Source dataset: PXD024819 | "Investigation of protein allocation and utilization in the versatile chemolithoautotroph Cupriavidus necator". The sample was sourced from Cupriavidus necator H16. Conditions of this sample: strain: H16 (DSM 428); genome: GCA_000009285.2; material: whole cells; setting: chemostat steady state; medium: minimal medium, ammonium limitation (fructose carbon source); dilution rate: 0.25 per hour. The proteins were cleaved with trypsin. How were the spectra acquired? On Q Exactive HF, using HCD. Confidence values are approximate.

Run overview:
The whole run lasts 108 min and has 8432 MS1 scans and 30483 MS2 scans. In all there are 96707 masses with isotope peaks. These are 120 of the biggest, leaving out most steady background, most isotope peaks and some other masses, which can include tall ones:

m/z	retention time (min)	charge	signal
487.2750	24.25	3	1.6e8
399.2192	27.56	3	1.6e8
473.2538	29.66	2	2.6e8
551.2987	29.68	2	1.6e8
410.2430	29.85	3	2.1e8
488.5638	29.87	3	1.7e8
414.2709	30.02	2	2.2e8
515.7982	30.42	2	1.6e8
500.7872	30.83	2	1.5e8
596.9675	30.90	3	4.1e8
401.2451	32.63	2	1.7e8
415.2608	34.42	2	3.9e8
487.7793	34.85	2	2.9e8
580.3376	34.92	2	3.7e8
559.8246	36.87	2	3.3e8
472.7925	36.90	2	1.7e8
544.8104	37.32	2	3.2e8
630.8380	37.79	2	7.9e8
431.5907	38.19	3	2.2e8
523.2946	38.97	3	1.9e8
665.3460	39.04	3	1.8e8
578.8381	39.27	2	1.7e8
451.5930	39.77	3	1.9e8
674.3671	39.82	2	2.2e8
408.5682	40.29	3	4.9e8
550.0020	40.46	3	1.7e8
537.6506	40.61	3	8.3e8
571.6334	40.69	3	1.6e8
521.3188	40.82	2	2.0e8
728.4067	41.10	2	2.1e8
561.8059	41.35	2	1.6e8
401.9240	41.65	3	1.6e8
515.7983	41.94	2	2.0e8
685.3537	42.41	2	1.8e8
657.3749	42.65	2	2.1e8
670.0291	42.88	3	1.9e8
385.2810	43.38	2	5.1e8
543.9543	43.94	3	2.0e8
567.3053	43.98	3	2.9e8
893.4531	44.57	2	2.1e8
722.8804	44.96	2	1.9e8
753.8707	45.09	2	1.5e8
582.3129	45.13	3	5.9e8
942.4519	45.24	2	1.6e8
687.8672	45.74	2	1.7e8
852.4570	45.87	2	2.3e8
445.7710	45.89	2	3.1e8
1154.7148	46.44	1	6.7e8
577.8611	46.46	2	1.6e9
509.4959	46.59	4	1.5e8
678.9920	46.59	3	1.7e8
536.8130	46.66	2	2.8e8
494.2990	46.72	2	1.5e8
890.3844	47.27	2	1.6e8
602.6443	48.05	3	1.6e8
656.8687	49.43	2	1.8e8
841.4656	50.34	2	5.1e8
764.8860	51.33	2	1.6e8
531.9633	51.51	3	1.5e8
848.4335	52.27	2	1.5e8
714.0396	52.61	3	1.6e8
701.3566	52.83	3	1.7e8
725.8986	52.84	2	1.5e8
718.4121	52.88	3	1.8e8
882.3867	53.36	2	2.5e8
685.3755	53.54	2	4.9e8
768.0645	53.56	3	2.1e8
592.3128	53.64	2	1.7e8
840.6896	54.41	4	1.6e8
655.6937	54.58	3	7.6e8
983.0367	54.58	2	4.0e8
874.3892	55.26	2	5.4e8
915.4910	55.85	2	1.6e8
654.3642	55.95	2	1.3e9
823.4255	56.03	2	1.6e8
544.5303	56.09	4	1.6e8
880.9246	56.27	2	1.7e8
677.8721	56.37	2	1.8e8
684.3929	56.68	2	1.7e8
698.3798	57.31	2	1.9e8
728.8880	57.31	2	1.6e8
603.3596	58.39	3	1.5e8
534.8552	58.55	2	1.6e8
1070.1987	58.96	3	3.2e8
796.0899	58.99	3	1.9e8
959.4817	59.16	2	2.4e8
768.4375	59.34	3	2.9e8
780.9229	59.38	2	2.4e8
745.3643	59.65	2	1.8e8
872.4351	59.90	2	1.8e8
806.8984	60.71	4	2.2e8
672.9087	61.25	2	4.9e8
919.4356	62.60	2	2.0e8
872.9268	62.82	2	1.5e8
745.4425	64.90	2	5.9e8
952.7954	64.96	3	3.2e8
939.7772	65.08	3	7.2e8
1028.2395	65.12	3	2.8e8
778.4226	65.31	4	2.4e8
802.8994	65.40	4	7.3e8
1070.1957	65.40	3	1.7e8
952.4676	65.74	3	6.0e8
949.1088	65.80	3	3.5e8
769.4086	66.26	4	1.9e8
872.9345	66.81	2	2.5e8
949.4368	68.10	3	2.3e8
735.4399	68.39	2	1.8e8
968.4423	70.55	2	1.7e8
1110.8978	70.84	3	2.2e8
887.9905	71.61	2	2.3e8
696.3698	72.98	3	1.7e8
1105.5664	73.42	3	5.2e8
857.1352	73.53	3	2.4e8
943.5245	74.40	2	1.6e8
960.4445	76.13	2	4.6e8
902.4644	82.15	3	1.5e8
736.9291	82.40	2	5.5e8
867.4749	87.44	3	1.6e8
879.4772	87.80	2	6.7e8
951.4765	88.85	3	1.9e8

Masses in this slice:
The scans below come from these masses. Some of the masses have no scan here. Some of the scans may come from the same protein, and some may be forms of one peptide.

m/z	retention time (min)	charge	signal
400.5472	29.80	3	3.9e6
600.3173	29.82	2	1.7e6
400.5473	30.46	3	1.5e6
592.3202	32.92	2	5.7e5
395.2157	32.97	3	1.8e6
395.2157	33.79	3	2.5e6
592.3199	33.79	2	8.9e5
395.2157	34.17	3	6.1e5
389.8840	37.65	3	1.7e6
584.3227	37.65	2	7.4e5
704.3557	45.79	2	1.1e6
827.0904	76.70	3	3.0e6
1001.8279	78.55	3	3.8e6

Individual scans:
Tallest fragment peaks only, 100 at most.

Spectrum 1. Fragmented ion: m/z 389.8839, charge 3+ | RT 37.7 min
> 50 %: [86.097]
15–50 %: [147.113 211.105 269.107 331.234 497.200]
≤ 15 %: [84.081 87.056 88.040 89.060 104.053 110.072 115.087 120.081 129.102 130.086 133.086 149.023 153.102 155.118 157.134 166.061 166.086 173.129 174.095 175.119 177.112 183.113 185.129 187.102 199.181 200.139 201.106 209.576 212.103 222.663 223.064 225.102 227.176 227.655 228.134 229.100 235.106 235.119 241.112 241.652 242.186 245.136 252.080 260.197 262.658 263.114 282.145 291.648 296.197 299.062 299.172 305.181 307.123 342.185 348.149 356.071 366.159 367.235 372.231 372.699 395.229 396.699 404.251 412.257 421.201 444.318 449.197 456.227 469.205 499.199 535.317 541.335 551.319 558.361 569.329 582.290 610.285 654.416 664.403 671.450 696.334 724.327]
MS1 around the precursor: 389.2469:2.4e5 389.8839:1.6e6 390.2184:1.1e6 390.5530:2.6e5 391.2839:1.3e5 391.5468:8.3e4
Ranking: {"MHPMLNIAIK": "99%"}
Peak labels: imm(L/I) at 86.097, y1 at 147.113, b2 at 269.107, y3 at 331.234, b4 at 497.200, y2 at 260.197, y1-H2O at 129.102, y1-NH3 at 130.086, imm(N) at 87.056, internal-IA-CO at 157.134, y4 at 444.318, imm(K-NH3) at 84.081, y5-NH3 at 541.335, b3 at 366.159, b5 at 610.285, b6 at 724.327, y5 at 558.361, internal-LN at 228.134, internal-PMLN at 456.227, imm(H) at 110.072, internal-NIA at 299.172, internal-IA at 185.129, imm(M) at 104.053, internal-PM at 229.100, internal-PML at 342.185, internal-LN-CO at 200.139, internal-PM-CO at 201.106, a4 at 469.205, a2 at 241.112, y6-NH3 at 654.416, b3-H2O at 348.149, y2-H2O at 242.186, y4(2+) at 222.663, a5 at 582.290, a6 at 696.334, internal-HP at 235.119, y6 at 671.450, internal-LNIA at 412.257

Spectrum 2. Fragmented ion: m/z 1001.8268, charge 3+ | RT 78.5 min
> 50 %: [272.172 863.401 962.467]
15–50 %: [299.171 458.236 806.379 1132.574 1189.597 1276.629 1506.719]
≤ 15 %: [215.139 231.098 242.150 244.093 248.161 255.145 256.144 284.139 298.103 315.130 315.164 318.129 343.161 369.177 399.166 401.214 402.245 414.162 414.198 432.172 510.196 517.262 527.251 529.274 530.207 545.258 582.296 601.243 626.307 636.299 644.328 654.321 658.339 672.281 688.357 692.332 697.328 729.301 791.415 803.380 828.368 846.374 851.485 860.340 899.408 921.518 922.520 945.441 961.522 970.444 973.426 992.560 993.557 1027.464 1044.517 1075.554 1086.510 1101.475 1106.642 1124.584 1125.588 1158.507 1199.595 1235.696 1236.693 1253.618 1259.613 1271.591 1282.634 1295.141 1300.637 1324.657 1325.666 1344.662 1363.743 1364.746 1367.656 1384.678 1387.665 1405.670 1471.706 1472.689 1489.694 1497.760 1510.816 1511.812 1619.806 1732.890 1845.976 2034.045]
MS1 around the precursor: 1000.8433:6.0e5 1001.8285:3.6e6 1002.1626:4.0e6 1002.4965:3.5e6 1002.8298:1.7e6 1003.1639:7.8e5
Ranking: {"GLQPWDMAAGMLLITESGGLVGNYAGEPR": "99%"}
Peak labels: y8 at 863.401, y2 at 272.172, y9 at 962.467, y13 at 1276.629, y12 at 1189.597, y15 at 1506.719, y11 at 1132.574, y4 at 458.236, b3 at 299.171, y7 at 806.379, y14 at 1405.670, y5 at 529.274, internal-PWD at 399.166, b12 at 1271.591, y16 at 1619.806, b13 at 1384.678, b11 at 1158.507, y6 at 692.332, y10 at 1075.554, b9 at 970.444, b8 at 899.408, b14 at 1497.760, internal-PWDMAA at 672.281, internal-PWDMA at 601.243, b7 at 828.368, y17 at 1732.890, internal-PWDM at 530.207, y3 at 401.214, y2-NH3 at 255.145, internal-PW at 284.139, internal-TE at 231.098, y13-NH3 at 1259.613, b10 at 1027.464, y8-NH3 at 846.374, y9-NH3 at 945.441, internal-PW-CO at 256.144, y15-NH3 at 1489.694, internal-SGGL at 315.164, b6 at 697.328, y20 at 2034.045, b13-NH3 at 1367.656, internal-LQ at 242.150, y18 at 1845.976, internal-IT at 215.139, y21-NH3(2+) at 1044.517, internal-TES at 318.129, y14-H2O at 1387.665

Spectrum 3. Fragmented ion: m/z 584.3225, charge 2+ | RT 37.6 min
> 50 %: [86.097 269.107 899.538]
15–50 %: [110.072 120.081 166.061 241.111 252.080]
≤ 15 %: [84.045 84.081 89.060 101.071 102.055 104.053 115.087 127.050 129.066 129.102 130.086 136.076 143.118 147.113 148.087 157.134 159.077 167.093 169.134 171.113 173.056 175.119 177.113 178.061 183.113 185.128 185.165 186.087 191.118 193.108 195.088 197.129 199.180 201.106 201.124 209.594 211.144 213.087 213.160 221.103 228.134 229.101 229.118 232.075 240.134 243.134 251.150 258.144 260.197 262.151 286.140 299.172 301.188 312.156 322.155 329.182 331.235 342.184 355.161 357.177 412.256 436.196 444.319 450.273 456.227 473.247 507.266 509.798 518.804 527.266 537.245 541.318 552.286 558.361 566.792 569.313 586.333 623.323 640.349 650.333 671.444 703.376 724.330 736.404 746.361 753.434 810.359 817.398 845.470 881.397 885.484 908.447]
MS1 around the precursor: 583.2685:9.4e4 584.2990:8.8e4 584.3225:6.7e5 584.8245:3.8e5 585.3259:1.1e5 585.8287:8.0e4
Same neutral mass as scan 1, in a different charge state and at about the same time. The peaks in common include scan 1's b2, b6, y1, y2, y3, y4, y5 and y6.
Ranking: {"MHPMLNIAIK": "99%"}
Peak labels: b2 at 269.107, imm(L/I) at 86.097, y8 at 899.538, imm(H) at 110.072, a2 at 241.111, y1 at 147.113, y1-H2O at 129.102, internal-PMLNIA at 640.349, imm(K-NH3) at 84.081, internal-PMLN at 456.227, y1-NH3 at 130.086, internal-PMLNI at 569.313, y8(2+) at 450.273, internal-IA at 185.128, internal-PML at 342.184, y2 at 260.197, internal-IA-CO at 157.134, internal-PM at 229.101, y9(2+) at 518.804, y5 at 558.361, imm(M) at 104.053, y6 at 671.444, b8 at 908.447, internal-NIA at 299.172, internal-LN at 228.134, y4 at 444.319, b6 at 724.330, y3 at 331.235, internal-PM-CO at 201.106, internal-LNIA at 412.256

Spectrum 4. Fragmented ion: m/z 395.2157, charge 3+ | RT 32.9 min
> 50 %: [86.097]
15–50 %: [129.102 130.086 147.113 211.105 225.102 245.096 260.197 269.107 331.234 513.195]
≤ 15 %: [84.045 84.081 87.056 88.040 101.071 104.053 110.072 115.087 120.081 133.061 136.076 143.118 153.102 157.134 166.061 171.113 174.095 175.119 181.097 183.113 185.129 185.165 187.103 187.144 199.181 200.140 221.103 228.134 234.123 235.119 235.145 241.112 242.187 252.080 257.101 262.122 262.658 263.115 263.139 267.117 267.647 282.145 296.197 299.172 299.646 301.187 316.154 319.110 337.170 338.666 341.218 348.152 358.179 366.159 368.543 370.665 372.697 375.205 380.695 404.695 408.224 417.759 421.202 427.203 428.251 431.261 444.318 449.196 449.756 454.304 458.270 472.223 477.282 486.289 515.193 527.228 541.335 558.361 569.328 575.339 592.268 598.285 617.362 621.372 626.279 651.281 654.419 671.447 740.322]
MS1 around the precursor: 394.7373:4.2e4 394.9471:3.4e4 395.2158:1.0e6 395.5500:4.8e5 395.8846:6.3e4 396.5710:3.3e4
Compared with scan 3, this peptide measures about 15.99 Da heavier. Recurring here: that scan's b2, y1, y2, y3, y4, y5 and y6. Moved by the same mass, divided by the ion's charge: scan 3's b6 to 740.322, y8(2+) to 458.270.
Ranking: {"MHPM(ox)LNIAIK": "99%"}
Peak labels: imm(L/I) at 86.097, y1 at 147.113, b4 at 513.195, y3 at 331.234, b2 at 269.107, y1-H2O at 129.102, y1-NH3 at 130.086, y2 at 260.197, internal-PM(ox) at 245.096, imm(K-NH3) at 84.081, y4 at 444.318, internal-LN at 228.134, imm(H) at 110.072, imm(N) at 87.056, imm(M) at 104.053, internal-IA-CO at 157.134, b5 at 626.279, b6 at 740.322, y5 at 558.361, internal-PM(ox)LN at 472.223, internal-IA at 185.129, internal-PM(ox)L at 358.179, y5-NH3 at 541.335, b3 at 366.159, b4(2+) at 257.101, internal-LN-CO at 200.140, internal-NIA at 299.172, b3-H2O at 348.152, y8-NH3(2+) at 449.756, a5 at 598.285, a2 at 241.112, b6(2+) at 370.665, internal-HP at 235.119, y8(2+) at 458.270, internal-LNI at 341.218, b4-CH4SO at 449.196, y6-NH3 at 654.419, y6 at 671.447, y2-H2O at 242.187, b7(2+) at 427.203

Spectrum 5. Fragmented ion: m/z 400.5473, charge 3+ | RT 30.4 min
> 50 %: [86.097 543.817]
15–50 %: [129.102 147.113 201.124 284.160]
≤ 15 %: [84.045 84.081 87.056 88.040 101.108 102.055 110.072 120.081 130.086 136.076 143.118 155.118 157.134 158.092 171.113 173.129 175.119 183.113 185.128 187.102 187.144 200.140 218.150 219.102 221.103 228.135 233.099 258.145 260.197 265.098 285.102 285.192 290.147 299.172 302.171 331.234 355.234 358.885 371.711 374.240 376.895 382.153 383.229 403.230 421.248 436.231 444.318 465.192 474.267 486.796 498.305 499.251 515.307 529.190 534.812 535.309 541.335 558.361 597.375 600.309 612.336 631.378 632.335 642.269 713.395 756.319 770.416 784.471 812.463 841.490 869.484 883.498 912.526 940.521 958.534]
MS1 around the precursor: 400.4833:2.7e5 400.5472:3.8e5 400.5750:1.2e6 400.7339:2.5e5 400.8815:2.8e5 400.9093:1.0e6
Against scan 4, the neutral mass is about 15.99 Da heavier. Shared peaks include that scan's y1, y2, y3, y4 and y5. Moved by the same mass, divided by the ion's charge: scan 4's b2 to 285.102, b3 to 382.153, b4 to 529.190, b4(2+) to 265.098, b5 to 642.269.
Ranking: {"M(ox)HPM(ox)LNIAIK": "99%"}
Peak labels: imm(L/I) at 86.097, y1 at 147.113, y1-H2O at 129.102, y1-NH3 at 130.086, imm(K-NH3) at 84.081, b4 at 529.190, y3 at 331.234, y2 at 260.197, imm(H) at 110.072, b2 at 285.102, y4 at 444.318, b4-CH4SO at 465.192, imm(N) at 87.056, b4(2+) at 265.098, b2-CH4SO at 221.103, b6 at 756.319, y5 at 558.361, b3 at 382.153, internal-NIA at 299.172, b5 at 642.269, imm(K) at 101.108, y5-NH3 at 541.335
Probably mixed in: KPTGDILAIDR (3+, m/z 400.23): y1 at 175.119, y2 at 290.147, y3 at 403.230, y4 at 474.267, b5 at 499.251, b6 at 612.336

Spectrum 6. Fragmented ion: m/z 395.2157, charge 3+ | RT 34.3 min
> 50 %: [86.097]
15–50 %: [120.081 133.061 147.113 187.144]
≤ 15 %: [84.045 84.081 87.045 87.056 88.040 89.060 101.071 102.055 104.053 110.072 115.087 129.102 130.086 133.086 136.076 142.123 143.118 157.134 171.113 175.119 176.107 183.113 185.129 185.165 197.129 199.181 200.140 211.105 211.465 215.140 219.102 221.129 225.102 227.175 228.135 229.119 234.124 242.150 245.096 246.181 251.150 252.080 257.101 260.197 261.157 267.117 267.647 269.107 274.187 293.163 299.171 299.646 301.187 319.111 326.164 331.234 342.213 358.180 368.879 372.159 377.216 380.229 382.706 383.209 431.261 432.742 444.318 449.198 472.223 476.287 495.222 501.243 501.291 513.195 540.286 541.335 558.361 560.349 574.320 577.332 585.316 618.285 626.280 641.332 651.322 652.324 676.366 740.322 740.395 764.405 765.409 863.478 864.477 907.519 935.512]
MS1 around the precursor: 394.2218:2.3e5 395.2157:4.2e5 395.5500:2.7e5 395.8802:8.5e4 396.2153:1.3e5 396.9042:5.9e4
The same precursor as scan 4. The peaks in common include scan 4's b4(2+), b5, b6, y1, y2, y3, y4 and y5.
Ranking: {"MHPM(ox)LNIAIK": "99%"}
Peak labels: imm(L/I) at 86.097, y1 at 147.113, y1-H2O at 129.102, imm(N) at 87.056, imm(K-NH3) at 84.081, y1-NH3 at 130.086, y3 at 331.234, b4 at 513.195, imm(H) at 110.072, y2 at 260.197, b2 at 269.107, y4 at 444.318, imm(M) at 104.053, b5 at 626.280, y5 at 558.361, internal-NIA at 299.171, b6 at 740.322, y5-NH3 at 541.335, internal-PM(ox)L at 358.180, internal-PM(ox)LN at 472.223, b4(2+) at 257.101, b4-CH4SO at 449.198

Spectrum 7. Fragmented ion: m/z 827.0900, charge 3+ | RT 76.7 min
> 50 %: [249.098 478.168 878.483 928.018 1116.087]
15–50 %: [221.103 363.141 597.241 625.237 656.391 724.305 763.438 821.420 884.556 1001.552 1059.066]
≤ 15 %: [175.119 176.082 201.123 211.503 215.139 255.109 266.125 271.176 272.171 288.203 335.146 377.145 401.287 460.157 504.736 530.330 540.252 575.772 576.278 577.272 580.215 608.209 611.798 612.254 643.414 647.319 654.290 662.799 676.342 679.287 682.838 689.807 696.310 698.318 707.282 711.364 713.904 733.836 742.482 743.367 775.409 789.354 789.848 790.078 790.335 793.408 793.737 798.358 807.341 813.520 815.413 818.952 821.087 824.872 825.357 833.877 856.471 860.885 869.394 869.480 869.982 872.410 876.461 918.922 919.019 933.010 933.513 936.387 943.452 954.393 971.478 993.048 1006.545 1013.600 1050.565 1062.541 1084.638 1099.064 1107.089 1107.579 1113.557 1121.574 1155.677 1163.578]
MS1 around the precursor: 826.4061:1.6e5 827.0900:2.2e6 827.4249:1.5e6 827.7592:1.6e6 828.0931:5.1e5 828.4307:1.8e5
Ranking: {"(pyro)-QHNDFVTEVDRAAEAAVIEILR": "99%"}
Peak labels: y16(2+) at 878.483, y17(2+) at 928.018, y20(2+) at 1116.087, b4 at 478.168, b2 at 249.098, y18(2+) at 1001.552, b5 at 625.237, y19(2+) at 1059.066, a5 at 597.241, a2 at 221.103, b3 at 363.141, precursor-NH3(3+) at 821.420, y14(2+) at 763.438, y12(2+) at 656.391, b6 at 724.305, y8 at 884.556, y5 at 643.414, y6 at 742.482, b14(2+) at 798.358, b15(2+) at 833.877, y7 at 813.520, precursor-H2O(3+) at 821.087, y1 at 175.119, y9 at 1013.600, b16(2+) at 869.394, b12(2+) at 698.318, y13(2+) at 713.904, b13(2+) at 733.836, a6 at 696.310, y4 at 530.330, y10 at 1084.638, y20-NH3(2+) at 1107.579, b7-H2O at 807.341, y3 at 401.287, y11 at 1155.677, a3 at 335.146, b11(2+) at 662.799, b14-NH3(2+) at 789.848, b7 at 825.357, b5-NH3 at 608.209, y16-H2O(2+) iso1 at 869.982, b8 at 954.393, y16-H2O(2+) at 869.480, b8-H2O at 936.387, y17-H2O(2+) at 919.019, y18-NH3(2+) at 993.048, y20-H2O(2+) at 1107.089, internal-NDF at 377.145, y2 at 288.203, b17(2+) at 918.922, b16-NH3(2+) at 860.885, b12-NH3(2+) at 689.807, y15-H2O(2+) at 818.952, y2-NH3 at 271.176, b11-NH3(2+) at 654.290, b4-H2O at 460.157, b15-H2O(2+) at 824.872, y21(3+) at 790.078, internal-VT at 201.123, b14-H2O(2+) at 789.354, b6-NH3 at 707.282

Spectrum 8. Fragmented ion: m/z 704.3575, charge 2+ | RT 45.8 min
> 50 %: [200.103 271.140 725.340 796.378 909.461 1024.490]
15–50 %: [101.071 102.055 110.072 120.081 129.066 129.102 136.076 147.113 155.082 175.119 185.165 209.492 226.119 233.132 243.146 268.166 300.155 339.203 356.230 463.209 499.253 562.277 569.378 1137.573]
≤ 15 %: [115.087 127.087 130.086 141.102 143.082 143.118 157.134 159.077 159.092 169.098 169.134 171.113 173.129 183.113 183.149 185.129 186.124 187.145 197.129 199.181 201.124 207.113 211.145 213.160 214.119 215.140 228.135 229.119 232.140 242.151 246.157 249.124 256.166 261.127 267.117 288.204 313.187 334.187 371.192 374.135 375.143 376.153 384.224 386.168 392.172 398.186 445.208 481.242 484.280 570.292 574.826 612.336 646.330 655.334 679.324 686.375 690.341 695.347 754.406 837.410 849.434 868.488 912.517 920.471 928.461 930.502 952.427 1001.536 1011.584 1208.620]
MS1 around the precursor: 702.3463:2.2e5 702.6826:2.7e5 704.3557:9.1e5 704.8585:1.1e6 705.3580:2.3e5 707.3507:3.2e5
Ranking: {"GAAALDLAYVAC(cam)GR": "99%"}
Peak labels: y7 at 796.378, y9 at 1024.490, y6 at 725.340, b3 at 200.103, b4 at 271.140, y8 at 909.461, y1 at 175.119, y4 at 463.209, y10 at 1137.573, imm(Y) at 136.076, y5 at 562.277, a2 at 101.071, b2 at 129.066, a4 at 243.146, internal-ALD at 300.155, b6 at 499.253, a5 at 356.230, b5 at 384.224, internal-AL at 185.129, internal-AL-CO at 157.134, y3 at 392.172, internal-LD-CO at 201.124, internal-AALD at 371.192, internal-LD at 229.119, internal-VA at 171.113, y2 at 232.140, internal-VA-CO at 143.118, y11 at 1208.620, internal-AA at 143.082, b6-H2O at 481.242, internal-AAA at 214.119, internal-AA-CO at 115.087, y3-NH3 at 375.143, b7 at 612.336, precursor-H2O(2+) at 695.347, internal-AAL at 256.166

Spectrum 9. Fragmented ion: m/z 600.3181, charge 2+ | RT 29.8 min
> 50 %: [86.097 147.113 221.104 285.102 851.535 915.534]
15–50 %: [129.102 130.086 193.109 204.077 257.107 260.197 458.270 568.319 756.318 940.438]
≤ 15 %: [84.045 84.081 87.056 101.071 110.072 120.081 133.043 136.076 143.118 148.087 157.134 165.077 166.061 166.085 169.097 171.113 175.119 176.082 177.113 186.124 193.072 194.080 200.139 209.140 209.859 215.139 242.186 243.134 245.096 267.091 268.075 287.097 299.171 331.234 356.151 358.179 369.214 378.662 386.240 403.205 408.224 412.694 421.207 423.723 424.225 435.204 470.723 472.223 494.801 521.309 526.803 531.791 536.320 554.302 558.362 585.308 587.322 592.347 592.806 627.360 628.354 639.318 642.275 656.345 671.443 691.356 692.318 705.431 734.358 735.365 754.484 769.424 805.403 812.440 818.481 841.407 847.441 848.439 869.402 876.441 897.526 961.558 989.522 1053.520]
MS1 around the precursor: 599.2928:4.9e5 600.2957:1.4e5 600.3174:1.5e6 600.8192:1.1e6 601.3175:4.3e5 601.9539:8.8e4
The same neutral mass as scan 5, at another charge. Shared peaks include that scan's b2, b5, b6, y1, y2, y3 and y5.
Ranking: {"M(ox)HPM(ox)LNIAIK": "99%"}
Peak labels: b2-CH4SO at 221.104, imm(L/I) at 86.097, b2 at 285.102, y8 at 915.534, y8-CH4SO at 851.535, y1 at 147.113, precursor-CH4SO(2+) at 568.319, y1-NH3 at 130.086, y1-H2O at 129.102, b8 at 940.438, a2 at 257.107, y2 at 260.197, b6 at 756.318, y8(2+) at 458.270, b7 at 869.402, imm(K-NH3) at 84.081, b8-CH4SO at 876.441, imm(H) at 110.072, b6(2+) at 378.662, y3 at 331.234, internal-PM(ox)LNIA at 656.345, internal-PM(ox)LNI at 585.308, b2-H2O at 267.091, y9(2+) at 526.803, b7(2+) at 435.204, b9-CH4SO at 989.522, b9 at 1053.520, b7-CH4SO at 805.403, internal-PM(ox)LN at 472.223, y6 at 671.443, y5 at 558.362, internal-PM(ox) at 245.096, b8(2+) at 470.723, y9-CH4SO(2+) at 494.801, b6-CH4SO at 692.318, y7 at 818.481, internal-PM(ox)L at 358.179, y2-H2O at 242.186, imm(N) at 87.056, a7 at 841.407, internal-NIA at 299.171, y7-CH4SO at 754.484, b5 at 642.275

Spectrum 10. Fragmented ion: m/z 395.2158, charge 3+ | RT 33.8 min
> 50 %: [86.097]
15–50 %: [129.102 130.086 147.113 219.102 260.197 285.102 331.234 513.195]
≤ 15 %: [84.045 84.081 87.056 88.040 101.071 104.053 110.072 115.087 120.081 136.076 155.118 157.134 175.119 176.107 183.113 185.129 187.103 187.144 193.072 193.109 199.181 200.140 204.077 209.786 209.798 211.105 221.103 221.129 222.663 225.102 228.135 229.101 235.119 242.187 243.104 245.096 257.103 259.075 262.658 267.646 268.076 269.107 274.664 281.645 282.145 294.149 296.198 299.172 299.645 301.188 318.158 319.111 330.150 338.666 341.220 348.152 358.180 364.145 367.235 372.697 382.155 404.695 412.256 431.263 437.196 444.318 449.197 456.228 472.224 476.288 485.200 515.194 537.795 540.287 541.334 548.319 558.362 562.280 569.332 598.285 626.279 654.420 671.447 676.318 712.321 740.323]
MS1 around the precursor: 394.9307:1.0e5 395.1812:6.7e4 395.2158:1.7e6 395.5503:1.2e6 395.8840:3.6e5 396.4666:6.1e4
The same precursor as scan 4. A modification may sit on another residue here, which would move the fragments between the two sites. Recurring here: scan 4's b5, b6, y1, y2, y3, y4, y5 and y6.
Ranking: {"M(ox)HPMLNIAIK": "99%"}
Peak labels: imm(L/I) at 86.097, y1 at 147.113, b4 at 513.195, y3 at 331.234, y2 at 260.197, b2 at 285.102, y1-H2O at 129.102, y1-NH3 at 130.086, imm(K-NH3) at 84.081, imm(N) at 87.056, b6 at 740.323, y4 at 444.318, b5 at 626.279, internal-LN at 228.135, y5 at 558.362, internal-IA-CO at 157.134, y5-NH3 at 541.334, imm(H) at 110.072, b4-CH4SO at 449.197, internal-NIA at 299.172, b2-CH4SO at 221.103, b3 at 382.155, internal-IA at 185.129, internal-LN-CO at 200.140, a4 at 485.200, y6-NH3 at 654.420, imm(M) at 104.053, internal-PMLN at 456.228, b5-CH4SO at 562.280, a5 at 598.285, y2-H2O at 242.187, b4(2+) at 257.103, y6 at 671.447, internal-HP at 235.119, b3-H2O at 364.145, internal-LNIA at 412.256, internal-PM at 229.101, y4(2+) at 222.663, internal-LNI at 341.220, b3-CH4SO at 318.158

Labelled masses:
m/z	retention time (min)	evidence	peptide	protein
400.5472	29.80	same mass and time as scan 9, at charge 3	M(ox)HPM(ox)LNIAIK	suhB
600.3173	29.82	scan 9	M(ox)HPM(ox)LNIAIK	suhB
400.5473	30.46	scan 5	M(ox)HPM(ox)LNIAIK	suhB
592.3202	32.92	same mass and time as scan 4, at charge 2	MHPM(ox)LNIAIK	suhB
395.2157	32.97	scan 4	MHPM(ox)LNIAIK	suhB
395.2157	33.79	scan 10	M(ox)HPMLNIAIK	suhB
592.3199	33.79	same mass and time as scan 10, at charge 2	M(ox)HPMLNIAIK	suhB
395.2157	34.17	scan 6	MHPM(ox)LNIAIK	suhB
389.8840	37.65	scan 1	MHPMLNIAIK	suhB
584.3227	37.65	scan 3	MHPMLNIAIK	suhB
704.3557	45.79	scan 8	GAAALDLAYVAC(cam)GR	suhB
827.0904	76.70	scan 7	(pyro)-QHNDFVTEVDRAAEAAVIEILR	suhB
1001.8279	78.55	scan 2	GLQPWDMAAGMLLITESGGLVGNYAGEPR	suhB

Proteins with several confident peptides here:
- Scans 1, 2, 3, 4, 5, 6, 7, 8, 9 and 10: 4 peptides of Inositol-1-monophosphatase (suhB, Q0KCB6). These scans cover residues 1-10, 35-56, 189-202 and 210-238 of its 272 residues.